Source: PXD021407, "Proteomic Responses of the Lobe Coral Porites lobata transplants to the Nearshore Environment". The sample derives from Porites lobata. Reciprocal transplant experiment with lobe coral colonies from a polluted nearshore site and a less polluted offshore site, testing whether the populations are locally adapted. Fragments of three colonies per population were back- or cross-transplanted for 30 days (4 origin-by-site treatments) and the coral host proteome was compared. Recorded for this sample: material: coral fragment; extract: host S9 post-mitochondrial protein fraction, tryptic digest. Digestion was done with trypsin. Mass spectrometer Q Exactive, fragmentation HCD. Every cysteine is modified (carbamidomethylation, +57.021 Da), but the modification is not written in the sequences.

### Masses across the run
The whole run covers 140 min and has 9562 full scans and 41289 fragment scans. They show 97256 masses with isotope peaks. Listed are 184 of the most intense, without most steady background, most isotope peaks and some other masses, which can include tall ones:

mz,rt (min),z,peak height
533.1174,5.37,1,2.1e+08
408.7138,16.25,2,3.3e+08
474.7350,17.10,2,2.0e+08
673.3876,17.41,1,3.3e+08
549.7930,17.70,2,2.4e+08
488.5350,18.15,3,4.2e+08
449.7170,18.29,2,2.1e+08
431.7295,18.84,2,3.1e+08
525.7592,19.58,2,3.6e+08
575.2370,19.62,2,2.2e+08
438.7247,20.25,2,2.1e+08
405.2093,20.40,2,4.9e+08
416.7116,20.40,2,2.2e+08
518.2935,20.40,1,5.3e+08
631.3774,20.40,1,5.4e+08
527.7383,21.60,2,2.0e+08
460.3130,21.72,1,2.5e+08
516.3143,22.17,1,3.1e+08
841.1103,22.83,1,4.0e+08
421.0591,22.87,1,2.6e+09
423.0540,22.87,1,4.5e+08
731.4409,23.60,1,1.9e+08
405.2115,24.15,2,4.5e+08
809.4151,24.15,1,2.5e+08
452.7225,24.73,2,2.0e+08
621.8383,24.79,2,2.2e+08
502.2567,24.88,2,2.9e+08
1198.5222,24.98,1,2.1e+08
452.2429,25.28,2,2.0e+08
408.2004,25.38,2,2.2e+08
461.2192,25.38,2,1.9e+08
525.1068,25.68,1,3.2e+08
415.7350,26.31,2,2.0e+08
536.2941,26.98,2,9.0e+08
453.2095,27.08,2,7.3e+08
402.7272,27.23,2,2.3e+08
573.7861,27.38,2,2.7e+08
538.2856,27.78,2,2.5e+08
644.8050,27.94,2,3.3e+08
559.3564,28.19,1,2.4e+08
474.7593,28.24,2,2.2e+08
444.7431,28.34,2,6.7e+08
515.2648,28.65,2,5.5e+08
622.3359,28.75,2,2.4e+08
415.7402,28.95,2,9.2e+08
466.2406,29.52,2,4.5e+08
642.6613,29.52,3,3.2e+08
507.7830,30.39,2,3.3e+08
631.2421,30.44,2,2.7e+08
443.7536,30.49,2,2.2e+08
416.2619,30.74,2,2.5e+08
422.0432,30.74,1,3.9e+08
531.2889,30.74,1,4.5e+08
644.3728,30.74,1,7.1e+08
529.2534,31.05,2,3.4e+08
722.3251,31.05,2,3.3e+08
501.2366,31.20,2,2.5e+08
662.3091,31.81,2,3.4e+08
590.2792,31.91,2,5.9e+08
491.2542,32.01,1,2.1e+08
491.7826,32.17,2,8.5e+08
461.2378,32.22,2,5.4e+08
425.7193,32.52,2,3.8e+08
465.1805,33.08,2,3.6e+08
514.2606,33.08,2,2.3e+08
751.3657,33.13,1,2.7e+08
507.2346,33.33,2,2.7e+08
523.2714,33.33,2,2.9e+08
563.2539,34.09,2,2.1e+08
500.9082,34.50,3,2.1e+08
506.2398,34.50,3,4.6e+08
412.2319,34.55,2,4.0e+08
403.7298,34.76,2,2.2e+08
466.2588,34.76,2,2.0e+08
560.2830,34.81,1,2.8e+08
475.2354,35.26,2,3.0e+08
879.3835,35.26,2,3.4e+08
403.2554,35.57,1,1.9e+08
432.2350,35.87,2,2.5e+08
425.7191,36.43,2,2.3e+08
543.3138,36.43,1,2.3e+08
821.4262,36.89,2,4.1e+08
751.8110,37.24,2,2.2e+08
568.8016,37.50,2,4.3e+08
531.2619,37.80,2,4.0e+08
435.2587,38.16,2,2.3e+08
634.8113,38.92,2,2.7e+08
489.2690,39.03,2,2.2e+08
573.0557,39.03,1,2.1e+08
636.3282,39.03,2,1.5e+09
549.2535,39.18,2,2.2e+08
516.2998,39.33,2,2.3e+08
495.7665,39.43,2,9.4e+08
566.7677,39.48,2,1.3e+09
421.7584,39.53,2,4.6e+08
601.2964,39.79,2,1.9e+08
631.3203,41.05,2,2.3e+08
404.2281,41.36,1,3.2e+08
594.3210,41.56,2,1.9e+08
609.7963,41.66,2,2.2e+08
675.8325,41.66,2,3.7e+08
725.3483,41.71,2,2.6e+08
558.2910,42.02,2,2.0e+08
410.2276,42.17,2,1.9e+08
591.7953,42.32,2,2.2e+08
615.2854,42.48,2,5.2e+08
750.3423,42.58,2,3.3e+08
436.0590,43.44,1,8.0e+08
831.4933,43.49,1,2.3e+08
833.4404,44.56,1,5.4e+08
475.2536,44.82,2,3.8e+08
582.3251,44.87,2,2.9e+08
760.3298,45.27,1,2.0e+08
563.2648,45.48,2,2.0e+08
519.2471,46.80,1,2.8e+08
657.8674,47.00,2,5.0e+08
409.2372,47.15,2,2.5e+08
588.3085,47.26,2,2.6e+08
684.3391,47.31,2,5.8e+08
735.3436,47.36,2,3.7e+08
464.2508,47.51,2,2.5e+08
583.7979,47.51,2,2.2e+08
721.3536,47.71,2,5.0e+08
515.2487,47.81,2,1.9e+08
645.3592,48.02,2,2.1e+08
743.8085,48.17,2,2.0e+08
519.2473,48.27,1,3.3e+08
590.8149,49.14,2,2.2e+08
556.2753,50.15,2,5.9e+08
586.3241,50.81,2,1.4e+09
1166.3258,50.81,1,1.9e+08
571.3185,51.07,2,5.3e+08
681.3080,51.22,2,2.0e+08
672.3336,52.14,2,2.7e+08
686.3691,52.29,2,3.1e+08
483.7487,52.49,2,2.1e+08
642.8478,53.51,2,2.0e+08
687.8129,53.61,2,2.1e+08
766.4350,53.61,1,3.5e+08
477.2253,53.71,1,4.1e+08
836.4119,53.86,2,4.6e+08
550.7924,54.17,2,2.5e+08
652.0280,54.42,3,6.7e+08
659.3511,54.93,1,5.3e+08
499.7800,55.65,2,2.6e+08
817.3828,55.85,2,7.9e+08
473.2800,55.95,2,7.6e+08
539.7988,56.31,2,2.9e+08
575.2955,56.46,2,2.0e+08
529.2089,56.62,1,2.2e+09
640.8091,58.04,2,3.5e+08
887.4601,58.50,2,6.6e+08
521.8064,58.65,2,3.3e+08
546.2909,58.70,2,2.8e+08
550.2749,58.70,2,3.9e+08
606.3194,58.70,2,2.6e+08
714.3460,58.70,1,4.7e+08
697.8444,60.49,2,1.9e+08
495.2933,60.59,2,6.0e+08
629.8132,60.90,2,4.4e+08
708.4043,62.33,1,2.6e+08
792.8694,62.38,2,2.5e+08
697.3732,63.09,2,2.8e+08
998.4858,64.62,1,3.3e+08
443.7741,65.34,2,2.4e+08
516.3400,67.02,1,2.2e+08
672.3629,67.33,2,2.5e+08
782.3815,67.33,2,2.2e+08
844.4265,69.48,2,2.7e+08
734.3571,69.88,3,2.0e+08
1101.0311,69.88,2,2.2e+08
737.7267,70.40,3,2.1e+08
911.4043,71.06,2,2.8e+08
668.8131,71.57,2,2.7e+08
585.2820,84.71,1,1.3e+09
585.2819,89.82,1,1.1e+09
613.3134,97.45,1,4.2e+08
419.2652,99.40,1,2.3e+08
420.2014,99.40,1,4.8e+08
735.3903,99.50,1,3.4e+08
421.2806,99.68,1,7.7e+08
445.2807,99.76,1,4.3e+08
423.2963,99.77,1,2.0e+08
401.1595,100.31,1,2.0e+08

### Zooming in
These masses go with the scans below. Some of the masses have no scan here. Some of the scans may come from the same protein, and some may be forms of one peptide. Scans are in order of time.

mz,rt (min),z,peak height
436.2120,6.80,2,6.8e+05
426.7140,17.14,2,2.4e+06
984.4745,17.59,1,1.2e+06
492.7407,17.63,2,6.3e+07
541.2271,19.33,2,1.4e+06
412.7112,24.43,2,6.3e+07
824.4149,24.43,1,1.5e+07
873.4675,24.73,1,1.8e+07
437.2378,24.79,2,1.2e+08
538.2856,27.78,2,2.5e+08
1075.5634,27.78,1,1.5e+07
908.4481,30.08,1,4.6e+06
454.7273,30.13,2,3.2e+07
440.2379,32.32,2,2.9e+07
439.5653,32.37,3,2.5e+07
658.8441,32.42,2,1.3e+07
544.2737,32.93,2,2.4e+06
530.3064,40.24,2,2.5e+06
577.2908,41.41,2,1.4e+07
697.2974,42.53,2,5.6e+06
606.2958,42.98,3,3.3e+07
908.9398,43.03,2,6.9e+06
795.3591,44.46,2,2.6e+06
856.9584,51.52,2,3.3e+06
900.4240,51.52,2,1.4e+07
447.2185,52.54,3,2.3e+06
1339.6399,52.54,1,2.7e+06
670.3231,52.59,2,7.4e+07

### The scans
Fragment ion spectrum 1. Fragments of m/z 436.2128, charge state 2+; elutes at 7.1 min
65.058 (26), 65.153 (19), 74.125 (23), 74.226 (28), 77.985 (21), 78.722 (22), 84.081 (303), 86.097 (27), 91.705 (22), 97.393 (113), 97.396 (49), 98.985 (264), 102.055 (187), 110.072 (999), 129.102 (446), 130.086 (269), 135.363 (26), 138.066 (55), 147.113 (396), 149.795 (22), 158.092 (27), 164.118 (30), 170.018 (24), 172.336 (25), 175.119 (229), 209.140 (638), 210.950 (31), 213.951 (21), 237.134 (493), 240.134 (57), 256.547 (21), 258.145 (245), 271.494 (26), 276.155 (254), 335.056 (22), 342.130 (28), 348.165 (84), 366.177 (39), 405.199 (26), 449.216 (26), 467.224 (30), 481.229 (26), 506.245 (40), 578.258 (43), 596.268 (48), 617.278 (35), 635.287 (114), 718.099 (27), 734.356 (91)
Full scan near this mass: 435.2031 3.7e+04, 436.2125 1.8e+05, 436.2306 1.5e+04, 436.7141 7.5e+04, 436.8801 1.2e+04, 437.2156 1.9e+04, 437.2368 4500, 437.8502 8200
Candidates: {"HVETEEK": "99%"}
Source protein: Thypedin (PLOB_00027377, A0ABN8NT82)
Matched peaks: 84.08 is immonium K-NH3, 102.06 is immonium E, 110.07 is immonium H, 129.10 is y1-H2O, 130.09 is y1-NH3, 147.11 is y1, 209.14 is a2, 237.13 is b2, 258.15 is y2-H2O, 276.16 is y2, 348.17 is b3-H2O, 366.18 is b3, 405.20 is y3, 449.22 is b4-H2O, 467.22 is b4, 506.25 is y4, 578.26 is b5-H2O, 596.27 is b5, 617.28 is y5-H2O, 635.29 is y5, 734.36 is y6

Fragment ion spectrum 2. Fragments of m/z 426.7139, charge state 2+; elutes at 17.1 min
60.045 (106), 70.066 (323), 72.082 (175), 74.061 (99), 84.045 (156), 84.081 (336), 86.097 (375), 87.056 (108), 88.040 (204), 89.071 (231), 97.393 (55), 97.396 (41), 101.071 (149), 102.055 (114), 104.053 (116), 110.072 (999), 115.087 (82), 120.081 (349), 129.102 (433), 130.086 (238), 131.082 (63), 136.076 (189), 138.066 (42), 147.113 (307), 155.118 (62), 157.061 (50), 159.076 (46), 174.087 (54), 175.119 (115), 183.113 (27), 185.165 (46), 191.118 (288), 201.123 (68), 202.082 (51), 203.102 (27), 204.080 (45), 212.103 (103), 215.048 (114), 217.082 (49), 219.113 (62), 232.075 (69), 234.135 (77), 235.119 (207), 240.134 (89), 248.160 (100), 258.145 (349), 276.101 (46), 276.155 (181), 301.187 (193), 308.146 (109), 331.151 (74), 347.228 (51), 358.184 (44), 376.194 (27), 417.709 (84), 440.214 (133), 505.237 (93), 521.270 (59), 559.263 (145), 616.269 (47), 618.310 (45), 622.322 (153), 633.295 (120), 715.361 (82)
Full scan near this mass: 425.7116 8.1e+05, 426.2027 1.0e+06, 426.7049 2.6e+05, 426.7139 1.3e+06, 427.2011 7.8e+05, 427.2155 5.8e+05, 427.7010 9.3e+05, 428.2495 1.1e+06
Candidates: not identified

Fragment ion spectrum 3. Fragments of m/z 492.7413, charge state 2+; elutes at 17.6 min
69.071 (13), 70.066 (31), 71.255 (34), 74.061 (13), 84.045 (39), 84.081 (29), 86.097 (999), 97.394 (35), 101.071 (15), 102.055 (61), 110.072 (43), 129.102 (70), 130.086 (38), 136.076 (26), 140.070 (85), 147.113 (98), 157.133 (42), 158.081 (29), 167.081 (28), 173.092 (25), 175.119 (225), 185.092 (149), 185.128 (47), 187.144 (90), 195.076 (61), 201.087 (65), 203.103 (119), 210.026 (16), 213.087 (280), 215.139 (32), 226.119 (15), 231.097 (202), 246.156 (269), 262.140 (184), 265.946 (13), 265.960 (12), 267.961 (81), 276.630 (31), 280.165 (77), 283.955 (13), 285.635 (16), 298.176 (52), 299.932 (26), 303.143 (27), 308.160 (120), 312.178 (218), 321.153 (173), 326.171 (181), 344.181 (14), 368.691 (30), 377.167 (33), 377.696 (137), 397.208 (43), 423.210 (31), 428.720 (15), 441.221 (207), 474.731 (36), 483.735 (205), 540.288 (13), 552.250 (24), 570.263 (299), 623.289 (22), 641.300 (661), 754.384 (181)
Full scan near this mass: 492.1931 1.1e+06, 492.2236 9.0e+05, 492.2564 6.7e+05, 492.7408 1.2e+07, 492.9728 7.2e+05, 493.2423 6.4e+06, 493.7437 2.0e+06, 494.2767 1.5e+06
Candidates: {"ETIAEEHR": "99%"}
Source protein: Thypedin (PLOB_00027377, A0ABN8NT82)
Matched peaks: 74.06 is immonium T, 84.05 is immonium E-H2O, 86.10 is immonium L/I, 102.06 is a1, 110.07 is immonium H, 157.13 is internal IA-CO, 173.09 is internal AE-CO, 175.12 is y1, 185.13 is internal IA, 187.14 is internal TI-CO, 201.09 is internal AE, 203.10 is a2, 213.09 is b2-H2O, 215.14 is internal TI, 231.10 is b2, 276.63 is y4-H2O++, 285.64 is y4++, 312.18 is y2, 321.15 is y5++, 326.17 is b3-H2O, 344.18 is b3, 368.69 is y6-H2O++, 377.70 is y6++, 397.21 is b4-H2O, 423.21 is y3-H2O, 441.22 is y3, 483.74 is precursor-H2O++, 552.25 is y4-H2O, 570.26 is y4, 623.29 is y5-H2O, 641.30 is y5, 754.38 is y6

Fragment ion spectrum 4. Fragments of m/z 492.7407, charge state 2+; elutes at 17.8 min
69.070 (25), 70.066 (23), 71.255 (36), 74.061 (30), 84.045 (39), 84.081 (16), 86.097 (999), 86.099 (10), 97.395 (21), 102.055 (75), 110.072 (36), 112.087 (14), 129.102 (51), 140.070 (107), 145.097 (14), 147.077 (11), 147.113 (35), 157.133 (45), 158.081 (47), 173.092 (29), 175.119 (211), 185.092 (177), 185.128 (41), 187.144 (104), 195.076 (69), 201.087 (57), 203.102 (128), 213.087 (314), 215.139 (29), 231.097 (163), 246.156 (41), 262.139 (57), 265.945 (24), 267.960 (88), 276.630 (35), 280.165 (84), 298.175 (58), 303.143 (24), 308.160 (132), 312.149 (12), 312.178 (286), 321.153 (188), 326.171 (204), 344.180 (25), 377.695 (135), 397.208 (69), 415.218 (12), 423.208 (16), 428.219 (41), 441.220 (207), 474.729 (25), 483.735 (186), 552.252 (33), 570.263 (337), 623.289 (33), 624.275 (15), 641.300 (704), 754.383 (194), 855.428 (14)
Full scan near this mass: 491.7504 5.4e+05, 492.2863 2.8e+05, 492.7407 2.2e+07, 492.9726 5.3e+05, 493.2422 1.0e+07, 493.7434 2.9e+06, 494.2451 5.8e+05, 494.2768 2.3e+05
The same precursor as scan 3 and at about the same time. Recurring here: scan 3's y1, y2, y3, y4, y5, y5++, y6 and y6++.
Candidates: {"ETIAEEHR": "99%"}
Source protein: Thypedin (PLOB_00027377, A0ABN8NT82)
Matched peaks: 74.06 is immonium T, 84.05 is immonium E-H2O, 86.10 is immonium L/I, 102.06 is a1, 110.07 is immonium H, 112.09 is immonium R-NH3, 157.13 is internal IA-CO, 173.09 is internal AE-CO, 175.12 is y1, 185.13 is internal IA, 187.14 is internal TI-CO, 201.09 is internal AE, 203.10 is a2, 213.09 is b2-H2O, 215.14 is internal TI, 231.10 is b2, 276.63 is y4-H2O++, 312.15 is y5-H2O++, 312.18 is y2, 321.15 is y5++, 326.17 is b3-H2O, 344.18 is b3, 377.70 is y6++, 397.21 is b4-H2O, 415.22 is b4, 423.21 is y3-H2O, 428.22 is y7++, 441.22 is y3, 483.74 is precursor-H2O++, 552.25 is y4-H2O, 570.26 is y4, 623.29 is y5-H2O, 624.28 is y5-NH3, 641.30 is y5, 754.38 is y6, 855.43 is y7

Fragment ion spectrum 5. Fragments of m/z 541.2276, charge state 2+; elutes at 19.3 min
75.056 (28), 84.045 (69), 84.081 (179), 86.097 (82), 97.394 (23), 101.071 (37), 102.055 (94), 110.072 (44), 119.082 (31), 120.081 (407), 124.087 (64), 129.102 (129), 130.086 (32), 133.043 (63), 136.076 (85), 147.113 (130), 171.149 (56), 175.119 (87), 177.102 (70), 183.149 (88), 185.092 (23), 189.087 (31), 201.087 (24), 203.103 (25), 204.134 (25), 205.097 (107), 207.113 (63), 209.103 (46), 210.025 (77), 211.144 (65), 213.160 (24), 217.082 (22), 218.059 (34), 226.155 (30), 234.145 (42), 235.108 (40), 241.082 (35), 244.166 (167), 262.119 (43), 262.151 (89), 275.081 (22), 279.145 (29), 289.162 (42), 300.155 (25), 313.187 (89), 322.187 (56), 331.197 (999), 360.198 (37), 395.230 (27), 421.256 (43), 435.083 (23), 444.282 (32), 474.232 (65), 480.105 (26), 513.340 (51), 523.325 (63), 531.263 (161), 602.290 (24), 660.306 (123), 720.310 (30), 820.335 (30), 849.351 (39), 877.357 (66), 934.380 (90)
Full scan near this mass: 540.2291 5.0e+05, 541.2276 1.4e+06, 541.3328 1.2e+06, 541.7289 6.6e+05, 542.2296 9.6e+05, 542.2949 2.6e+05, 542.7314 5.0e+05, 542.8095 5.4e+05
Candidates: {"FGGCEGNANR": "99%"}
Source protein: Uncharacterized protein (PLOB_00010889, A0ABN8QWV8)
Matched peaks: 84.05 is immonium E-H2O, 102.06 is immonium E, 120.08 is immonium F, 133.04 is immonium C(cam), 175.12 is y1, 177.10 is a2, 205.10 is b2, 262.12 is b3, 275.08 is internal GGC, 289.16 is y2, 360.20 is y3, 531.26 is y5, 660.31 is y6, 820.34 is y7, 877.36 is y8, 934.38 is y9

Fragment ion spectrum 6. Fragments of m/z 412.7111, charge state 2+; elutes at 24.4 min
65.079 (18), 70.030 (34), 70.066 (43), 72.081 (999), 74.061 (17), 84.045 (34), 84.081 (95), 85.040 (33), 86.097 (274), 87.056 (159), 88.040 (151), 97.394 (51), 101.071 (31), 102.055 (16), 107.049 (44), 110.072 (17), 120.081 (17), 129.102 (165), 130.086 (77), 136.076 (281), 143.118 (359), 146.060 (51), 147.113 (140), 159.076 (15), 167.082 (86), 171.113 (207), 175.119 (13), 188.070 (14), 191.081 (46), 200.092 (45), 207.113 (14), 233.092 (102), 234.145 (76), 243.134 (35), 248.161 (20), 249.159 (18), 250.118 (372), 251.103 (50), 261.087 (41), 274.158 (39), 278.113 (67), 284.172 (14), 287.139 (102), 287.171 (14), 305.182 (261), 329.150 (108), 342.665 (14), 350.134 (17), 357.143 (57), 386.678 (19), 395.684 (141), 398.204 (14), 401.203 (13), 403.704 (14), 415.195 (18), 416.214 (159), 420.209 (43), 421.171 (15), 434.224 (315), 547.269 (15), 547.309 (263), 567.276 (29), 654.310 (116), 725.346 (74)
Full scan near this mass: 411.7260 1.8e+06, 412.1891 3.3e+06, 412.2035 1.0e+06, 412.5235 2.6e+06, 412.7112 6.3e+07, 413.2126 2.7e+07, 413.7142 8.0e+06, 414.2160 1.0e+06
Candidates: {"VASFDASK": "99%"}
Source protein: Thypedin (PLOB_00027377, A0ABN8NT82)
Matched peaks: 72.08 is immonium V, 84.08 is immonium K-NH3, 88.04 is immonium D, 120.08 is immonium F, 129.10 is y1-H2O, 130.09 is y1-NH3, 143.12 is a2, 147.11 is y1, 171.11 is b2, 234.15 is y2, 287.17 is y3-H2O, 305.18 is y3, 350.13 is internal SFD, 403.70 is precursor-H2O++, 420.21 is y4, 421.17 is internal ASFD, 567.28 is y5, 654.31 is y6, 725.35 is y7

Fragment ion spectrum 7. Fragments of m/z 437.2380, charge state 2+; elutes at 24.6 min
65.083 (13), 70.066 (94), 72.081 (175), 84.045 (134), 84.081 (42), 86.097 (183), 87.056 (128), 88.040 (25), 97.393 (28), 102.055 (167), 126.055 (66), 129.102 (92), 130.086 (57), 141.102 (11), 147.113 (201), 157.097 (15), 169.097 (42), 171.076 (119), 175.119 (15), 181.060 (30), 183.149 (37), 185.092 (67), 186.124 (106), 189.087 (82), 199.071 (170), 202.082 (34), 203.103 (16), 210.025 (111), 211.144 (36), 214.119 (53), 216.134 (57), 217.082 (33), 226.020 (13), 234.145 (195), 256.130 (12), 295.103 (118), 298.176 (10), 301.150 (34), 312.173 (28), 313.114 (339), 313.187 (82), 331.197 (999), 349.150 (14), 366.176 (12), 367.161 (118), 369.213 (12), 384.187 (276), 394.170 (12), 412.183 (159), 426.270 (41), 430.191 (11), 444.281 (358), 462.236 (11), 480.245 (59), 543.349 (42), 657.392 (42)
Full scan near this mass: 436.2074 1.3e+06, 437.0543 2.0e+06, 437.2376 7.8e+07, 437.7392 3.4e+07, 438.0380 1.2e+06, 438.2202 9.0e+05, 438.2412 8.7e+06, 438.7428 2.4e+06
Candidates: {"ESNVLPSK": "99%"}
Source protein: Thypedin (PLOB_00027377, A0ABN8NT82)
Matched peaks: 70.07 is immonium P, 72.08 is immonium V, 84.05 is immonium E-H2O, 84.08 is immonium K-NH3, 86.10 is immonium L/I, 87.06 is immonium N, 102.06 is a1, 129.10 is y1-H2O, 130.09 is y1-NH3, 147.11 is y1, 157.10 is internal PS-CO, 183.15 is internal LP-CO, 185.09 is internal PS, 186.12 is internal NV-CO, 189.09 is a2, 199.07 is b2-H2O, 202.08 is internal SN, 211.14 is internal LP, 214.12 is internal NV, 216.13 is y2-H2O, 217.08 is b2, 234.15 is y2, 298.18 is internal LPS, 301.15 is internal SNV, 313.11 is b3-H2O, 313.19 is y3-H2O, 331.20 is y3, 412.18 is b4-H2O, 426.27 is y4-H2O, 430.19 is b4, 444.28 is y4, 543.35 is y5, 657.39 is y6

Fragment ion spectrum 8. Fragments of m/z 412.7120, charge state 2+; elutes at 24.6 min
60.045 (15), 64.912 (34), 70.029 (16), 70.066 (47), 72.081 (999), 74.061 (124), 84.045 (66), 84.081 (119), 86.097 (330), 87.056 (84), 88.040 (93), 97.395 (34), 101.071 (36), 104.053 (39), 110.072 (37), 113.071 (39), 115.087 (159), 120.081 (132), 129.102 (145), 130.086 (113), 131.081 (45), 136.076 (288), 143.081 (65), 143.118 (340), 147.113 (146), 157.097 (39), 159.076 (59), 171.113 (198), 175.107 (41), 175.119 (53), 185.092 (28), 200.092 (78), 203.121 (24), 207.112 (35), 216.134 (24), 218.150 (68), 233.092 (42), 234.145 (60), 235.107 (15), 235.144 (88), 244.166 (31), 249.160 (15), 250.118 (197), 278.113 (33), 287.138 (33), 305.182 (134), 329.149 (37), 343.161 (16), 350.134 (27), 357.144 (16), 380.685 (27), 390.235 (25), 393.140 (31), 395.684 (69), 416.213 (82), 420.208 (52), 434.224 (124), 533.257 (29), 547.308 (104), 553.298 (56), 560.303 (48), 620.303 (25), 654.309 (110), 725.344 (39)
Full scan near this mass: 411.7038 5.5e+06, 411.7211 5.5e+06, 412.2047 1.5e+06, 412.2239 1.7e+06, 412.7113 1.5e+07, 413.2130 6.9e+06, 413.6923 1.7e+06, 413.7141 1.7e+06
Same precursor as scan 6 and at about the same time. Recurring here: that scan's b2, y1, y2, y3, y4, y6 and y7.
Candidates: {"VASFDASK": "99%"}
Source protein: Thypedin (PLOB_00027377, A0ABN8NT82)
Matched peaks: 60.05 is immonium S, 72.08 is immonium V, 84.08 is immonium K-NH3, 88.04 is immonium D, 120.08 is immonium F, 129.10 is y1-H2O, 130.09 is y1-NH3, 131.08 is internal AS-CO, 143.12 is a2, 147.11 is y1, 159.08 is internal AS, 171.11 is b2, 207.11 is internal SF-CO, 216.13 is y2-H2O, 234.15 is y2, 235.11 is internal SF, 305.18 is y3, 350.13 is internal SFD, 420.21 is y4, 654.31 is y6, 725.34 is y7

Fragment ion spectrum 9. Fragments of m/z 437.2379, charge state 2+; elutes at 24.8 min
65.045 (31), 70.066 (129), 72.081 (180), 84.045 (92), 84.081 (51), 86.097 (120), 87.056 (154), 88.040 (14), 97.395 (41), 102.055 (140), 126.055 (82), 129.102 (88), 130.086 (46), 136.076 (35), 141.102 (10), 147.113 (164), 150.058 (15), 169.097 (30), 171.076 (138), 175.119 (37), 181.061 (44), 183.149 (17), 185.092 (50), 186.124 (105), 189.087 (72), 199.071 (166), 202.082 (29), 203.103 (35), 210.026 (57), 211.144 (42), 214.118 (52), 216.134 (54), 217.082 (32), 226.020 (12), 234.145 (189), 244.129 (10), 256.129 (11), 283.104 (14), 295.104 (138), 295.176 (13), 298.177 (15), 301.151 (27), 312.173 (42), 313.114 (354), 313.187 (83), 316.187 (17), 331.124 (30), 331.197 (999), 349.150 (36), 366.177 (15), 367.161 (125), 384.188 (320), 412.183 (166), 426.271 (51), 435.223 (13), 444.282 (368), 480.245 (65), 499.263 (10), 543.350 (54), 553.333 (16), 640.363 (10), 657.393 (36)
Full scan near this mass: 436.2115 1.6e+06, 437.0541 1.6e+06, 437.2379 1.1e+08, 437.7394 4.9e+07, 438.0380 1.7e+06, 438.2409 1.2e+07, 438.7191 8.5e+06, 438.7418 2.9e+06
Same precursor as scan 7 and at about the same time. The peaks in common include that scan's b2, y1, y2, y3, y4, y5 and y6.
Candidates: {"ESNVLPSK": "99%"}
Source protein: Thypedin (PLOB_00027377, A0ABN8NT82)
Matched peaks: 70.07 is immonium P, 72.08 is immonium V, 84.05 is immonium E-H2O, 84.08 is immonium K-NH3, 86.10 is immonium L/I, 87.06 is immonium N, 102.06 is a1, 129.10 is y1-H2O, 130.09 is y1-NH3, 147.11 is y1, 183.15 is internal LP-CO, 185.09 is internal PS, 186.12 is internal NV-CO, 189.09 is a2, 199.07 is b2-H2O, 202.08 is internal SN, 211.14 is internal LP, 214.12 is internal NV, 216.13 is y2-H2O, 217.08 is b2, 234.15 is y2, 298.18 is internal LPS, 301.15 is internal SNV, 313.11 is b3-H2O, 313.19 is y3-H2O, 331.12 is b3, 331.20 is y3, 412.18 is b4-H2O, 426.27 is y4-H2O, 444.28 is y4, 543.35 is y5, 640.36 is y6-NH3, 657.39 is y6

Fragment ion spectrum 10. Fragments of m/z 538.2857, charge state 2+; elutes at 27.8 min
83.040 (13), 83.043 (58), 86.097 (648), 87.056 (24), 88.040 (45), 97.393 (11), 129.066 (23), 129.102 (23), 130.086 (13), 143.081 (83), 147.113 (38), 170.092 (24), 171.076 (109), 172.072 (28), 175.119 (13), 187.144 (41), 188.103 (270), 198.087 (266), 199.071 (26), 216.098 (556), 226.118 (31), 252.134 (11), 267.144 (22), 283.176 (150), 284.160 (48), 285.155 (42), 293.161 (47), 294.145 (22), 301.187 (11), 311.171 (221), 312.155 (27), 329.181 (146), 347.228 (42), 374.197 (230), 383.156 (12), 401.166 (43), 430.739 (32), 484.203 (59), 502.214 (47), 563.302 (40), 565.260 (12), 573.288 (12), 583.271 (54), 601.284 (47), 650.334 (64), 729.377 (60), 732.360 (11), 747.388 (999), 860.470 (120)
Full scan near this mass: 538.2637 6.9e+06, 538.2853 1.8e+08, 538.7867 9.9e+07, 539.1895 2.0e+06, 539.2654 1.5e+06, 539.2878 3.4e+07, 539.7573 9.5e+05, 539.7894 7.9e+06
Candidates: {"NTLPSSETVK": "90%"}
Source protein: Thypedin (PLOB_00027377, A0ABN8NT82)
Matched peaks: 86.10 is immonium L/I, 87.06 is a1, 129.10 is y1-H2O, 130.09 is y1-NH3, 147.11 is y1, 188.10 is a2, 198.09 is b2-H2O, 199.07 is b2-NH3, 216.10 is b2, 301.19 is a3, 311.17 is b3-H2O, 312.16 is b3-NH3, 329.18 is b3, 347.23 is y3, 374.20 is y7++, 401.17 is internal PSSE, 430.74 is y8++, 502.21 is internal PSSET, 563.30 is y5, 583.27 is b6-NH3, 601.28 is internal PSSETV, 650.33 is y6, 729.38 is y7-H2O, 747.39 is y7, 860.47 is y8

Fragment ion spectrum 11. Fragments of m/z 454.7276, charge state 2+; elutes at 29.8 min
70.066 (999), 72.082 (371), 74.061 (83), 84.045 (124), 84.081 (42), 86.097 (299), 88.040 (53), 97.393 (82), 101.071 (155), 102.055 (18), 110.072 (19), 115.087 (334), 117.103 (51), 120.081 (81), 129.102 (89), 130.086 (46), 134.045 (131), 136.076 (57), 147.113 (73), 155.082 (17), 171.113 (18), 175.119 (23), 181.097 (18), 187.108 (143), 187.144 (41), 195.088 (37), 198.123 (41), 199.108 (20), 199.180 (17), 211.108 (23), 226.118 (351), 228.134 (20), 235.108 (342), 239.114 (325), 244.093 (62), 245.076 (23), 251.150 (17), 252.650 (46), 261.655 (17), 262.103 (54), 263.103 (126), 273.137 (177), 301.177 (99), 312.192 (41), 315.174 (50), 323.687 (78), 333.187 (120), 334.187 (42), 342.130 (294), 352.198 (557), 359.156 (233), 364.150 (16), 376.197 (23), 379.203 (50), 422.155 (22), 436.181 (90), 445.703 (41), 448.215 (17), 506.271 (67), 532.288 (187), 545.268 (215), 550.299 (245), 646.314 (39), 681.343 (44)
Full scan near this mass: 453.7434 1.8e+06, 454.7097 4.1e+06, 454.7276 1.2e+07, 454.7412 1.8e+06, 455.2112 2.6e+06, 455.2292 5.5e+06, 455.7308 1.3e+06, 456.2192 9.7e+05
Candidates: {"THLPTPQD": "95%"}
Source protein: Thypedin (PLOB_00027377, A0ABN8NT82)
Matched peaks: 70.07 is immonium P, 74.06 is a1, 84.05 is immonium Q-NH3, 86.10 is immonium L/I, 88.04 is immonium D, 101.07 is immonium Q, 110.07 is immonium H, 134.05 is y1, 171.11 is internal PT-CO, 181.10 is internal PT-H2O, 198.12 is internal PQ-CO, 199.11 is internal PT, 226.12 is internal PQ, 239.11 is b2, 244.09 is y2-H2O, 245.08 is y2-NH3, 251.15 is internal HL, 262.10 is y2, 312.19 is internal LPT, 315.17 is b6-H2O++, 334.19 is b3-H2O, 342.13 is y3-NH3, 352.20 is b3, 359.16 is y3, 379.20 is b7-H2O++, 532.29 is b5-H2O, 550.30 is b5

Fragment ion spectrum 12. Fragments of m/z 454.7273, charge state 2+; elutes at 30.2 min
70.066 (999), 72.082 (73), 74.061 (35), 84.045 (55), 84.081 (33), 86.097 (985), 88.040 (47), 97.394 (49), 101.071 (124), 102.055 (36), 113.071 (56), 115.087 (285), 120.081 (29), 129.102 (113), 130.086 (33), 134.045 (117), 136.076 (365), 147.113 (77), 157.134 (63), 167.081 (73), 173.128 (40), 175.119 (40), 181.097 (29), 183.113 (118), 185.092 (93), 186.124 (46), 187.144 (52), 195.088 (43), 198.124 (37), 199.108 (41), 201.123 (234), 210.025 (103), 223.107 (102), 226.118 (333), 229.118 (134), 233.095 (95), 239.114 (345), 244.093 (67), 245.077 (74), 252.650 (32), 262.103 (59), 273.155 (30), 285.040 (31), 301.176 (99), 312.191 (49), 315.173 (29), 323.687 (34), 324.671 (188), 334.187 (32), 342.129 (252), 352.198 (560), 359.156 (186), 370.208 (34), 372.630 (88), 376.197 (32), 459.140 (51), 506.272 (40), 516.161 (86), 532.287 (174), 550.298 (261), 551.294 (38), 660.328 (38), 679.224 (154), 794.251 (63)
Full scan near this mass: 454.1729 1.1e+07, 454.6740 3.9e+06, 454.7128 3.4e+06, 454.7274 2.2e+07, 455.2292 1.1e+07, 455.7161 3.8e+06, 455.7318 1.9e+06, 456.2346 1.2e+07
The same precursor as scan 11 and at about the same time. The peaks in common include that scan's b2, b3, b5, y1, y2 and y3.
Candidates: {"THLPTPQD": "98%"}
Source protein: Thypedin (PLOB_00027377, A0ABN8NT82)
Matched peaks: 70.07 is immonium P, 74.06 is a1, 84.05 is immonium Q-NH3, 86.10 is immonium L/I, 88.04 is immonium D, 101.07 is immonium Q, 134.05 is y1, 181.10 is internal PT-H2O, 198.12 is internal PQ-CO, 199.11 is internal PT, 226.12 is internal PQ, 239.11 is b2, 244.09 is y2-H2O, 245.08 is y2-NH3, 262.10 is y2, 312.19 is internal LPT, 315.17 is b6-H2O++, 334.19 is b3-H2O, 342.13 is y3-NH3, 352.20 is b3, 359.16 is y3, 532.29 is b5-H2O, 550.30 is b5

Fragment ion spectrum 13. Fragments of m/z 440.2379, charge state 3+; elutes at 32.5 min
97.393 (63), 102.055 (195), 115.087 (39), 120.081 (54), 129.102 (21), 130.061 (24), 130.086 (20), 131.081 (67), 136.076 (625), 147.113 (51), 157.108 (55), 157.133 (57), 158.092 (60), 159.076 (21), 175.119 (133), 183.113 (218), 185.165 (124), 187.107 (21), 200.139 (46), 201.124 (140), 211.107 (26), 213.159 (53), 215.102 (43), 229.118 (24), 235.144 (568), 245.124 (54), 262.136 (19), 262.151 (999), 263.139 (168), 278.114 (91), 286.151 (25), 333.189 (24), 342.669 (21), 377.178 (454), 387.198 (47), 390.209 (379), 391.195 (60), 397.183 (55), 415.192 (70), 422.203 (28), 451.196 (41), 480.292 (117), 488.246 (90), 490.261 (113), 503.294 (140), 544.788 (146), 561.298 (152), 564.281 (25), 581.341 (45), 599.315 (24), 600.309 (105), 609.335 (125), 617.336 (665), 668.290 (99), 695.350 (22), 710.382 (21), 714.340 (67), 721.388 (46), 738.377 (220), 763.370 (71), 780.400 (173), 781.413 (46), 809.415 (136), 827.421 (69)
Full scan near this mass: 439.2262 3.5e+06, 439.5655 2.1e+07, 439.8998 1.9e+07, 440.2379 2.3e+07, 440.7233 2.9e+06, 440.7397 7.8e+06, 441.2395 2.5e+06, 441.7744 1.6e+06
Candidates: {"EVIREEAIDSR selected as M+2": "90%"}
Source protein: Thypedin (PLOB_00027377, A0ABN8NT82)
Matched peaks: 102.06 is a1, 157.11 is y1-H2O, 158.09 is y1-NH3, 175.12 is y1, 185.17 is internal VI-CO, 201.12 is a2, 211.11 is b2-H2O, 213.16 is internal VI, 229.12 is b2, 245.12 is y2-NH3, 262.15 is y2, 286.15 is internal RE, 377.18 is y3, 397.18 is internal REE-H2O, 415.19 is internal REE, 480.29 is b4-H2O, 488.25 is y8++, 490.26 is y4, 544.79 is y9++, 561.30 is y5, 609.34 is b5-H2O, 738.38 is b6-H2O, 809.42 is b7-H2O, 827.42 is b7

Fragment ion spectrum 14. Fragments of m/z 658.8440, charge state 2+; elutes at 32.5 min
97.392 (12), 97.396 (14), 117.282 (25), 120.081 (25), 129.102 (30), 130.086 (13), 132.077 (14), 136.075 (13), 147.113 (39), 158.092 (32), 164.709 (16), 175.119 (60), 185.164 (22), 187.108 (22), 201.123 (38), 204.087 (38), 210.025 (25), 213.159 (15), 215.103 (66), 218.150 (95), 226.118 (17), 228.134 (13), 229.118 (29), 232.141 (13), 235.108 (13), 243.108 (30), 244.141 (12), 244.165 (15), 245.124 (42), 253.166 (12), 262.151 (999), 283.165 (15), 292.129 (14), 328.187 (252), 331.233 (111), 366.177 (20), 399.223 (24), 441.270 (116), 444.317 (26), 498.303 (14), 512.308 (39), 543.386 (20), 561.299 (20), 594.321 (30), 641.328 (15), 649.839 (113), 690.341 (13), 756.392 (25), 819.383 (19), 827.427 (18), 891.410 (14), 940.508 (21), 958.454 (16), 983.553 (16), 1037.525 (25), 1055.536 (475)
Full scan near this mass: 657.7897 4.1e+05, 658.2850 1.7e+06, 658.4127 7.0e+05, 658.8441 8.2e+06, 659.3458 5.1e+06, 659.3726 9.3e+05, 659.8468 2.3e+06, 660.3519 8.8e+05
Candidates: {"EVIREEAIDSR": "99%"}
Source protein: Thypedin (PLOB_00027377, A0ABN8NT82)
Matched peaks: 158.09 is y1-NH3, 175.12 is y1, 185.16 is internal VI-CO, 201.12 is a2, 213.16 is internal VI, 229.12 is b2, 244.14 is y2-H2O, 245.12 is y2-NH3, 262.15 is y2, 498.30 is b4, 561.30 is y5, 594.32 is y10++, 649.84 is precursor-H2O++, 690.34 is y6, 756.39 is b6, 819.38 is y7, 827.43 is b7, 940.51 is b8, 958.45 is y8-NH3, 1037.53 is b9-H2O, 1055.54 is b9

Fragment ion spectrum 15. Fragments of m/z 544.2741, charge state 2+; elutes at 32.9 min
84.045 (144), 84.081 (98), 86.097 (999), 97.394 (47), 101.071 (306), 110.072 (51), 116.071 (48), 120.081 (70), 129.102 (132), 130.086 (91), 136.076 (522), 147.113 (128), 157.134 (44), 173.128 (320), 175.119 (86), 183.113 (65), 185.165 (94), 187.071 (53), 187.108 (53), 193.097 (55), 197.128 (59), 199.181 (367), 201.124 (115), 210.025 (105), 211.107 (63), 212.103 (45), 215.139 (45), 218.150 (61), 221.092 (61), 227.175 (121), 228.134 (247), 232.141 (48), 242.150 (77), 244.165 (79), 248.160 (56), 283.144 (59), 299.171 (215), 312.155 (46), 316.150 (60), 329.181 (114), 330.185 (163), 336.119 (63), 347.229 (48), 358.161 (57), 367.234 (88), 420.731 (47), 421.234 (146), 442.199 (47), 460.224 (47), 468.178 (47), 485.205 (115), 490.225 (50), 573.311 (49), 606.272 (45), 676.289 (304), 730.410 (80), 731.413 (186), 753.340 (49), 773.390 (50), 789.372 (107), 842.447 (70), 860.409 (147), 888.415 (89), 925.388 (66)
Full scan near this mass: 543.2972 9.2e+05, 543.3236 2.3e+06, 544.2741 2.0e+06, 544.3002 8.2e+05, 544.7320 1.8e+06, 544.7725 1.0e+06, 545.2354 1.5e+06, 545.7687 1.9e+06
Candidates: {"LNALGEEEGR": "85%"}
Source protein: Uncharacterized protein (PLOB_00006098, A0ABN8QG56)
Matched peaks: 84.05 is immonium E-H2O, 86.10 is immonium L/I, 175.12 is y1, 211.11 is b2-NH3, 228.13 is b2, 232.14 is y2, 242.15 is internal ALG, 299.17 is b3, 490.23 is y4, 676.29 is y6, 789.37 is y7, 860.41 is y8
Likely also present: YGDFTGDDAK (2+, m/z 544.73): 147.11 is y1, 218.15 is y2, 221.09 is b2, 336.12 is b3, 606.27 is y6, 753.34 is y7, 925.39 is y9

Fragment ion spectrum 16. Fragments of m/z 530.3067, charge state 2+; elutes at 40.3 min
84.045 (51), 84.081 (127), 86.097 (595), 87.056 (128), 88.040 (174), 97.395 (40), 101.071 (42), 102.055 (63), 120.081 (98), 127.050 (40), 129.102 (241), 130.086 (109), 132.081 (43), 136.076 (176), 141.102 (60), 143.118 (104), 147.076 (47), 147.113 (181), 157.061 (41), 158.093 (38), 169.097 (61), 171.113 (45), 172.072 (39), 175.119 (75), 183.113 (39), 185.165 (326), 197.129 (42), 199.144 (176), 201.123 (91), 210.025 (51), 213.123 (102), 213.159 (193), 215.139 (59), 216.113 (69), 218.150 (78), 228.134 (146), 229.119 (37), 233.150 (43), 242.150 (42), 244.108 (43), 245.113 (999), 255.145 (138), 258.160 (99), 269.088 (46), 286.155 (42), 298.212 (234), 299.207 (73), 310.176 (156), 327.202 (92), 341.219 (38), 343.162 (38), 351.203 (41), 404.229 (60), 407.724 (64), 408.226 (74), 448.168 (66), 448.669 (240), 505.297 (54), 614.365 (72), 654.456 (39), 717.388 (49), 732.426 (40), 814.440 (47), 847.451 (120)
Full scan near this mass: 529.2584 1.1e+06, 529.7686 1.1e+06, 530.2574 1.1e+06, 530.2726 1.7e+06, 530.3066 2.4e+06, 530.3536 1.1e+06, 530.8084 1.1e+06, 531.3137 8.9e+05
Candidates: {"VLDNIATVSK": "70%"}
Source protein: Uncharacterized protein (PLOB_00030929, A0ABN8N0N3), if the peptide is right
Matched peaks: 84.08 is immonium K-NH3, 86.10 is immonium L/I, 87.06 is immonium N, 88.04 is immonium D, 129.10 is y1-H2O, 130.09 is y1-NH3, 147.11 is y1, 185.17 is a2, 213.16 is b2, 310.18 is b3-H2O, 343.16 is internal LDN, 505.30 is y5, 732.43 is y7, 847.45 is y8

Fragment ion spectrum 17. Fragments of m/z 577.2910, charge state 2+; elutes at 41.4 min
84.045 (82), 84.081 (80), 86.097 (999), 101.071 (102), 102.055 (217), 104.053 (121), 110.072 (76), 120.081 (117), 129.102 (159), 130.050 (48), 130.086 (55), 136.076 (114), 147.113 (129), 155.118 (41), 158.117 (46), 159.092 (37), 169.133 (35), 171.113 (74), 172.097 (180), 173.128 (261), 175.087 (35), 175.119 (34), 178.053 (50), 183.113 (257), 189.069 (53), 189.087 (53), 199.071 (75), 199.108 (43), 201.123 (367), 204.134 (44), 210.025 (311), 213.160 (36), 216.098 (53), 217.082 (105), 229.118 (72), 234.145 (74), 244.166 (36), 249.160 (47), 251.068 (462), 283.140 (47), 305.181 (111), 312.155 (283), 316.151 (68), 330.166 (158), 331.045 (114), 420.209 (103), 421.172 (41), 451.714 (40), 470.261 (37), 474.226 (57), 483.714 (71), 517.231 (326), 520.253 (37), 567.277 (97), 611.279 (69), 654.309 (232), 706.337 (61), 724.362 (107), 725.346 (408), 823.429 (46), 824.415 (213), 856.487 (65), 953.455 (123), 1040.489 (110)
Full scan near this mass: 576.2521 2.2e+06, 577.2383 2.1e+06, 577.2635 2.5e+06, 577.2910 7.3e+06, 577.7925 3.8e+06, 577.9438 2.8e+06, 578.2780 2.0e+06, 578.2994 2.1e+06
Relative to scan 8, the neutral mass is about 329.16 Da heavier. Recurring here: scan 8's y1, y2, y3, y4, y6 and y7.
Candidates: {"LSEVASFDASK": "99%"}
Source protein: Thypedin (PLOB_00027377, A0ABN8NT82)
Matched peaks: 84.05 is immonium E-H2O, 84.08 is immonium K-NH3, 86.10 is immonium L/I, 102.06 is immonium E, 120.08 is immonium F, 129.10 is y1-H2O, 130.09 is y1-NH3, 147.11 is y1, 171.11 is internal VA, 173.13 is a2, 183.11 is b2-H2O, 189.09 is internal SE-CO, 199.07 is internal SE-H2O, 201.12 is b2, 217.08 is internal SE, 229.12 is internal EV, 234.15 is y2, 305.18 is y3, 312.16 is b3-H2O, 316.15 is internal SEV, 330.17 is b3, 420.21 is y4, 421.17 is internal ASFD, 567.28 is y5, 654.31 is y6, 725.35 is y7, 824.42 is y8, 953.46 is y9, 1040.49 is y10

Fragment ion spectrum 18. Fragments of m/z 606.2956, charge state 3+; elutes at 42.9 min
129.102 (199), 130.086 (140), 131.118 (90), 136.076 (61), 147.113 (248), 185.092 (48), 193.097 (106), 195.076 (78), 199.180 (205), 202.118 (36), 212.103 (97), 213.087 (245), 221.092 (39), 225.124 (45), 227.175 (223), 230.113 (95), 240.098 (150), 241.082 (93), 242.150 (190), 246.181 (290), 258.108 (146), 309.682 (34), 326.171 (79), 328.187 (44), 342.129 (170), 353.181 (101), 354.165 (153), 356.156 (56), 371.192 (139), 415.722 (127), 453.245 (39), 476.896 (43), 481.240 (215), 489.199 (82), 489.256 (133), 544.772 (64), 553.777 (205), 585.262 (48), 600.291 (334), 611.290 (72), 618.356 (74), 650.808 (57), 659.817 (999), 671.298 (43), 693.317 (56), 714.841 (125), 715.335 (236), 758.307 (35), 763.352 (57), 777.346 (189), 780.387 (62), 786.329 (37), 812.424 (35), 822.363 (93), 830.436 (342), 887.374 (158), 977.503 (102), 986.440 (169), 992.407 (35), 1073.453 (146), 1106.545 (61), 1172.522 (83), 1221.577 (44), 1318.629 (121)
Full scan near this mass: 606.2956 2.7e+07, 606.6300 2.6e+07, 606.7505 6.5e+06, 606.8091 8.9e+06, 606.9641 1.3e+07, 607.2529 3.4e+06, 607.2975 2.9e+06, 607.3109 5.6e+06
Candidates: {"QELQPDEFPDRSEVK": "99%"}
Source protein: Thypedin (PLOB_00027377, A0ABN8NT82)
Matched peaks: 129.10 is y1-H2O, 130.09 is y1-NH3, 147.11 is y1, 185.09 is internal PD-CO, 213.09 is internal PD, 230.11 is a2, 240.10 is b2-H2O, 241.08 is b2-NH3, 242.15 is internal LQ, 246.18 is y2, 258.11 is b2, 309.68 is y5++, 342.13 is internal PDE, 353.18 is b3-H2O, 354.17 is b3-NH3, 371.19 is b3, 415.72 is y7++, 481.24 is b4-H2O, 489.20 is internal PDEF, 489.26 is y8++, 544.77 is y9-H2O++, 553.78 is y9++, 585.26 is internal PDRSE, 600.29 is precursor-H2O+++, 611.29 is y10++, 618.36 is y5, 650.81 is y11-H2O++, 659.82 is y11++, 693.32 is b6-H2O, 714.84 is y12-H2O++, 715.34 is y12-NH3++, 777.35 is b13-H2O++, 780.39 is y13++, 812.42 is y7-H2O, 822.36 is b7-H2O, 830.44 is y7, 977.50 is y8, 1106.55 is y9, 1221.58 is y10, 1318.63 is y11

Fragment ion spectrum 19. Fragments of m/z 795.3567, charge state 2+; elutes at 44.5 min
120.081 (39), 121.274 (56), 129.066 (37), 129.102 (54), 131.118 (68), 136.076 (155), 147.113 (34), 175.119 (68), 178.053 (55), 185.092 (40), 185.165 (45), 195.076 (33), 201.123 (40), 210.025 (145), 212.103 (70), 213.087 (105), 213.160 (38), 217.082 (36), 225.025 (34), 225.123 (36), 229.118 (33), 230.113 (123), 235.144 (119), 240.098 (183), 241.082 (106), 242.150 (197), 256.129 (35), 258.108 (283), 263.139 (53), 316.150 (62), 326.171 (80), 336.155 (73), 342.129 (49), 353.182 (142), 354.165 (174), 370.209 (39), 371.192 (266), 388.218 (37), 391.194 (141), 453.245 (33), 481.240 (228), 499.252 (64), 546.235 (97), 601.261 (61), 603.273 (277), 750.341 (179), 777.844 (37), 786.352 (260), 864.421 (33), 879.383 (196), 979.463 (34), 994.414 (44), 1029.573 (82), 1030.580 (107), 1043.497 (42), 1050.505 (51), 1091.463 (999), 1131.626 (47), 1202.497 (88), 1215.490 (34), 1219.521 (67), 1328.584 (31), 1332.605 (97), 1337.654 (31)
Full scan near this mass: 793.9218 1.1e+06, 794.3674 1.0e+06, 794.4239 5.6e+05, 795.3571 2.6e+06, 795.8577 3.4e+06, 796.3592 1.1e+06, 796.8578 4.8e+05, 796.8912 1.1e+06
Relative to scan 18, the neutral mass is about 227.17 Da lighter. The peaks in common include scan 18's b2 and b3. Moved by the same mass: that scan's y5 to 391.19 (y3 here), y7 to 603.27 (y5 here), y8 to 750.34 (y6 here), y9 to 879.38 (y7 here), y10 to 994.41 (y8 here).
Candidates: {"QELQPDEFPDRSE": "99%"}
Source protein: Thypedin (PLOB_00027377, A0ABN8NT82)
Matched peaks: 120.08 is immonium F, 185.09 is internal PD-CO, 213.09 is internal PD, 217.08 is y2-H2O, 230.11 is a2, 240.10 is b2-H2O, 241.08 is b2-NH3, 242.15 is internal LQ, 258.11 is b2, 342.13 is internal PDE, 353.18 is b3-H2O, 354.17 is b3-NH3, 371.19 is b3, 391.19 is y3, 481.24 is b4-H2O, 499.25 is b4, 546.24 is y9++, 601.26 is y10-H2O++, 603.27 is y5, 750.34 is y6, 786.35 is precursor-H2O++, 879.38 is y7, 994.41 is y8, 1091.46 is y9, 1202.50 is y10-NH3, 1219.52 is y10, 1332.61 is y11

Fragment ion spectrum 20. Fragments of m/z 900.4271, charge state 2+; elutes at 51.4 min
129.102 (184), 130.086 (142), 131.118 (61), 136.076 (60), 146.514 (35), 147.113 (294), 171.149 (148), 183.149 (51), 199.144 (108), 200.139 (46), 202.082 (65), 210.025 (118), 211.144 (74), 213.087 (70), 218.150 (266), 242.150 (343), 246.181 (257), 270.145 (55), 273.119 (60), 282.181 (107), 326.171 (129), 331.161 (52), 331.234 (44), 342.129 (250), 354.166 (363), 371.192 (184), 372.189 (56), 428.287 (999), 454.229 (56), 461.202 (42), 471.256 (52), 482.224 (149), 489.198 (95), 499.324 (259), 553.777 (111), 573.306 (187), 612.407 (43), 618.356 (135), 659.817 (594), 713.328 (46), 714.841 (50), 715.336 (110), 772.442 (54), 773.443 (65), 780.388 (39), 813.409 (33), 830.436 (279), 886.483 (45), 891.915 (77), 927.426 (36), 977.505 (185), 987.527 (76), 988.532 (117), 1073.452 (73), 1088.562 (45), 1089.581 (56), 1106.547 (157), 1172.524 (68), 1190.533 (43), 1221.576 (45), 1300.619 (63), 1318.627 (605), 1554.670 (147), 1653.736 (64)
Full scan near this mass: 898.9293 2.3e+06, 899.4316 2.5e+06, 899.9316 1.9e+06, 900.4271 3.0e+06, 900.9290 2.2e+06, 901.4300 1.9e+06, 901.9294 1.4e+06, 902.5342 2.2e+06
Compared with scan 18, the neutral mass is about 17.03 Da lighter. Recurring here: scan 18's y7, y8, y9, y9++, y10, y11, y11++ and y13++. Moved by the same mass: scan 18's b3 to 354.17.
Candidates: {"[Gln->pyro-Glu]-QELQPDEFPDRSEVK": "99%"}
Source protein: Thypedin (PLOB_00027377, A0ABN8NT82)
Matched peaks: 129.10 is y1-H2O, 130.09 is y1-NH3, 147.11 is y1, 213.09 is a2, 242.15 is internal LQ, 246.18 is y2, 326.17 is a3, 342.13 is internal PDE, 354.17 is b3, 371.19 is internal ELQ, 454.23 is a4, 482.22 is b4, 489.20 is internal PDEF, 553.78 is y9++, 618.36 is y5, 659.82 is y11++, 714.84 is y12-H2O++, 715.34 is y12-NH3++, 780.39 is y13++, 813.41 is y7-NH3, 830.44 is y7, 891.92 is precursor-NH3++, 977.51 is y8, 1106.55 is y9, 1221.58 is y10, 1300.62 is y11-H2O, 1318.63 is y11, 1554.67 is b13, 1653.74 is b14

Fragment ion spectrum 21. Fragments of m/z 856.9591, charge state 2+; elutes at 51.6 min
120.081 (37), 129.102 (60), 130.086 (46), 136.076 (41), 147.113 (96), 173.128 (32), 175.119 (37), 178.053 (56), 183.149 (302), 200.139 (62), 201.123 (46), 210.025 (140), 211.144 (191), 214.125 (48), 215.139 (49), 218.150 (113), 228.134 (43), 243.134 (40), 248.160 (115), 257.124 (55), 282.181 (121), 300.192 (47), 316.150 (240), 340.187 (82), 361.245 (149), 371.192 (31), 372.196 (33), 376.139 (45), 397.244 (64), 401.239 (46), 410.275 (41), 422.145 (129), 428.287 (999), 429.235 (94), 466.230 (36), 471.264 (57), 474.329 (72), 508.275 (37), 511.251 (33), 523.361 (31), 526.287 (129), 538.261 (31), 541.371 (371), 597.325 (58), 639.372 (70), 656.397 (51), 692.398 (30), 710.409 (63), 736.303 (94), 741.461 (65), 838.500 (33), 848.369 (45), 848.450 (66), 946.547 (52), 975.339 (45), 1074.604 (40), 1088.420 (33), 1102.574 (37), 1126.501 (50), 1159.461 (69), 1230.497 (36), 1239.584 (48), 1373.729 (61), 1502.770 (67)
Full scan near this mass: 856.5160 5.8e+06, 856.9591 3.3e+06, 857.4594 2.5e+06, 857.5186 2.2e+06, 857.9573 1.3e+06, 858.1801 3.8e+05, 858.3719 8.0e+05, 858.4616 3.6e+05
Candidates: {"PIEGNQQTEEIILTK": "99%"}
Source protein: Uncharacterized protein (PLOB_00006098, A0ABN8QG56)
Matched peaks: 129.10 is y1-H2O, 130.09 is y1-NH3, 147.11 is y1, 183.15 is a2, 211.14 is b2, 248.16 is y2, 340.19 is b3, 361.25 is y3, 474.33 is y4, 511.25 is b5, 848.45 is precursor-NH3++, 946.55 is y8, 1074.60 is y9, 1126.50 is b10, 1239.58 is b11, 1373.73 is y12, 1502.77 is y13

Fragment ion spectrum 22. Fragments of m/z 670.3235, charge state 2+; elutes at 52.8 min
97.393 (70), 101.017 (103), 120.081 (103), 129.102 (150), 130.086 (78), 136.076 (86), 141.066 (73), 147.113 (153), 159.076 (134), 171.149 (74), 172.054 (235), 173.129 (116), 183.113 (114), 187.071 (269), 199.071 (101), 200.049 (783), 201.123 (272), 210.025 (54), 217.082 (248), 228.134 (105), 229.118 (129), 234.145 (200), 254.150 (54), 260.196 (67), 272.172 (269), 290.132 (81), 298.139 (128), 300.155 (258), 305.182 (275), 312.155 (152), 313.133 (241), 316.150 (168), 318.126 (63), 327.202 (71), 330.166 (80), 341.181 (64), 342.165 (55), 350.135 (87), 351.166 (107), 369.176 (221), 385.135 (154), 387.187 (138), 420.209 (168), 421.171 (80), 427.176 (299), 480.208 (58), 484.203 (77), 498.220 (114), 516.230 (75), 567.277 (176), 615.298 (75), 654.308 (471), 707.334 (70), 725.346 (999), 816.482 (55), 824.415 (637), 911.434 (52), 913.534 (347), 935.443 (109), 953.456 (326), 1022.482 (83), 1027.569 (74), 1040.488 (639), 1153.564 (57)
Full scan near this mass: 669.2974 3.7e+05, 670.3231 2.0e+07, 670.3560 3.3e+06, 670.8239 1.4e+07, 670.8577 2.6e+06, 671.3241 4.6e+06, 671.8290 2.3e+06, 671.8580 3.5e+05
Against scan 17, the neutral mass is about 186.06 Da heavier. Recurring here: scan 17's y3, y4, y5, y6, y7, y8, y9 and y10. Shifted by that mass: scan 17's b2 to 387.19 (b4 here), b3 to 516.23 (b5 here).
Candidates: {"ADLSEVASFDASK": "99%"}
Source protein: Thypedin (PLOB_00027377, A0ABN8NT82)
Matched peaks: 120.08 is immonium F, 129.10 is y1-H2O, 130.09 is y1-NH3, 147.11 is y1, 159.08 is a2, 173.13 is internal LS-CO, 183.11 is internal LS-H2O, 187.07 is b2, 199.07 is internal SE-H2O, 201.12 is internal LS, 217.08 is internal SE, 229.12 is internal DL, 234.15 is y2, 298.14 is internal DLS-H2O, 300.16 is b3, 305.18 is y3, 312.16 is internal LSE-H2O, 316.15 is internal DLS, 330.17 is internal LSE, 350.14 is internal SFD, 369.18 is b4-H2O, 387.19 is b4, 420.21 is y4, 421.17 is internal ASFD, 498.22 is b5-H2O, 516.23 is b5, 567.28 is y5, 615.30 is b6, 654.31 is y6, 707.33 is y7-H2O, 725.35 is y7, 824.42 is y8, 935.44 is y9-H2O, 953.46 is y9, 1022.48 is y10-H2O, 1040.49 is y10, 1153.56 is y11

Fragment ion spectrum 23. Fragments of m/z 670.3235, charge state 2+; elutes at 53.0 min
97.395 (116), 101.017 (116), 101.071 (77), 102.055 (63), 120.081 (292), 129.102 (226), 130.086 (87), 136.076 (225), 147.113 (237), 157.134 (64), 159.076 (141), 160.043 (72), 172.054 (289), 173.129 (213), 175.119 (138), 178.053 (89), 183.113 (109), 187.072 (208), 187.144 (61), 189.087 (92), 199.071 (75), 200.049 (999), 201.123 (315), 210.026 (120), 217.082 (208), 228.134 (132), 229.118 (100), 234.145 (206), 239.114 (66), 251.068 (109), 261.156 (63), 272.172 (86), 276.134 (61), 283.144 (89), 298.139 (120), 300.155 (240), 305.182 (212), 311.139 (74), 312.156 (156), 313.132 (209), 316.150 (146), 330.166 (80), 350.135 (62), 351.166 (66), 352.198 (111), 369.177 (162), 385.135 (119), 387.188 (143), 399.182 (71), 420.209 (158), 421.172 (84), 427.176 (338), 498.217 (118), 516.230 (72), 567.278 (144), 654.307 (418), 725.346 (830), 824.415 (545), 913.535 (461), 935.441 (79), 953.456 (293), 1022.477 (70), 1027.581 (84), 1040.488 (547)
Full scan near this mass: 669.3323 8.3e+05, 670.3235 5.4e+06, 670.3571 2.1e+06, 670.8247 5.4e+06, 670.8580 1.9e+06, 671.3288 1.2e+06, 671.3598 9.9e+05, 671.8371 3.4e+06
The same precursor as scan 22 and at about the same time. Shared peaks include that scan's y3, y4, y5, y6, y7, y8, y9 and y10.
Candidates: {"ADLSEVASFDASK": "99%"}
Source protein: Thypedin (PLOB_00027377, A0ABN8NT82)
Matched peaks: 102.06 is immonium E, 120.08 is immonium F, 129.10 is y1-H2O, 130.09 is y1-NH3, 147.11 is y1, 159.08 is a2, 173.13 is internal LS-CO, 183.11 is internal LS-H2O, 187.07 is b2, 189.09 is internal SE-CO, 199.07 is internal SE-H2O, 201.12 is internal LS, 217.08 is internal SE, 229.12 is internal DL, 234.15 is y2, 298.14 is internal DLS-H2O, 300.16 is b3, 305.18 is y3, 312.16 is internal LSE-H2O, 316.15 is internal DLS, 330.17 is internal LSE, 350.14 is internal SFD, 369.18 is b4-H2O, 387.19 is b4, 420.21 is y4, 421.17 is internal ASFD, 498.22 is b5-H2O, 516.23 is b5, 567.28 is y5, 654.31 is y6, 725.35 is y7, 824.42 is y8, 935.44 is y9-H2O, 953.46 is y9, 1022.48 is y10-H2O, 1040.49 is y10

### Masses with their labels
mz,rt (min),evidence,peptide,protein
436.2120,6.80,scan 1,HVETEEK,Thypedin (A0ABN8NT82)
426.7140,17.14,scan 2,unlabelled,-
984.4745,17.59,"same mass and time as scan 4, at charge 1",ETIAEEHR,Thypedin (A0ABN8NT82)
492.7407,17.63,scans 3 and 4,ETIAEEHR,Thypedin (A0ABN8NT82)
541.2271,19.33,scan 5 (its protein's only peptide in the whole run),FGGCEGNANR,Uncharacterized protein (A0ABN8QWV8) (rests on one peptide)
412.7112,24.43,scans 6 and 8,VASFDASK,Thypedin (A0ABN8NT82)
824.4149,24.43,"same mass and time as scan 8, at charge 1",VASFDASK,Thypedin (A0ABN8NT82)
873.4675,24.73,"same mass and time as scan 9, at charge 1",ESNVLPSK,Thypedin (A0ABN8NT82)
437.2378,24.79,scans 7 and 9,ESNVLPSK,Thypedin (A0ABN8NT82)
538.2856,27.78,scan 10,NTLPSSETVK,Thypedin (A0ABN8NT82)
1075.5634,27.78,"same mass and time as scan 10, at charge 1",NTLPSSETVK,Thypedin (A0ABN8NT82)
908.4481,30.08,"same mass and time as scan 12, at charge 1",THLPTPQD,Thypedin (A0ABN8NT82)
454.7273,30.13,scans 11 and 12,THLPTPQD,Thypedin (A0ABN8NT82)
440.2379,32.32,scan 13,EVIREEAIDSR selected as M+2,Thypedin (A0ABN8NT82)
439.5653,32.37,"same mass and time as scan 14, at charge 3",EVIREEAIDSR,Thypedin (A0ABN8NT82)
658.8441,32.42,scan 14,EVIREEAIDSR,Thypedin (A0ABN8NT82)
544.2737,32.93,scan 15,LNALGEEEGR,Uncharacterized protein (A0ABN8QG56)
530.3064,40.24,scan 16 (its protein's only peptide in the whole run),VLDNIATVSK (uncertain),"Uncharacterized protein (A0ABN8N0N3), if the peptide is right (rests on one peptide)"
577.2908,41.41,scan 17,LSEVASFDASK,Thypedin (A0ABN8NT82)
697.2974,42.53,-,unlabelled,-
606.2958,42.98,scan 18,QELQPDEFPDRSEVK,Thypedin (A0ABN8NT82)
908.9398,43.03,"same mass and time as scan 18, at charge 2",QELQPDEFPDRSEVK,Thypedin (A0ABN8NT82)
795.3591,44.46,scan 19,QELQPDEFPDRSE,Thypedin (A0ABN8NT82)
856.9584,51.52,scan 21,PIEGNQQTEEIILTK,Uncharacterized protein (A0ABN8QG56)
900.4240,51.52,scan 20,[Gln->pyro-Glu]-QELQPDEFPDRSEVK,Thypedin (A0ABN8NT82)
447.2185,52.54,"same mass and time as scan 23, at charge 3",ADLSEVASFDASK,Thypedin (A0ABN8NT82)
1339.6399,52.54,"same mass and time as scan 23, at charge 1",ADLSEVASFDASK,Thypedin (A0ABN8NT82)
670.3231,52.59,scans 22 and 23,ADLSEVASFDASK,Thypedin (A0ABN8NT82)

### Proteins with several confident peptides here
- Scans 1, 3, 4, 6, 7, 8, 9, 10, 11, 12, 13, 14, 17, 18, 19, 20, 22 and 23: 11 peptides of Thypedin (PLOB_00027377, A0ABN8NT82). These scans cover residues 5-17, 27-51, 73-80, 97-111 and 142-160 of its 503 residues.
- Scans 15 and 21: 2 peptides of Uncharacterized protein (PLOB_00006098, A0ABN8QG56). These scans cover residues 241-255 and 588-597 of its 807 residues.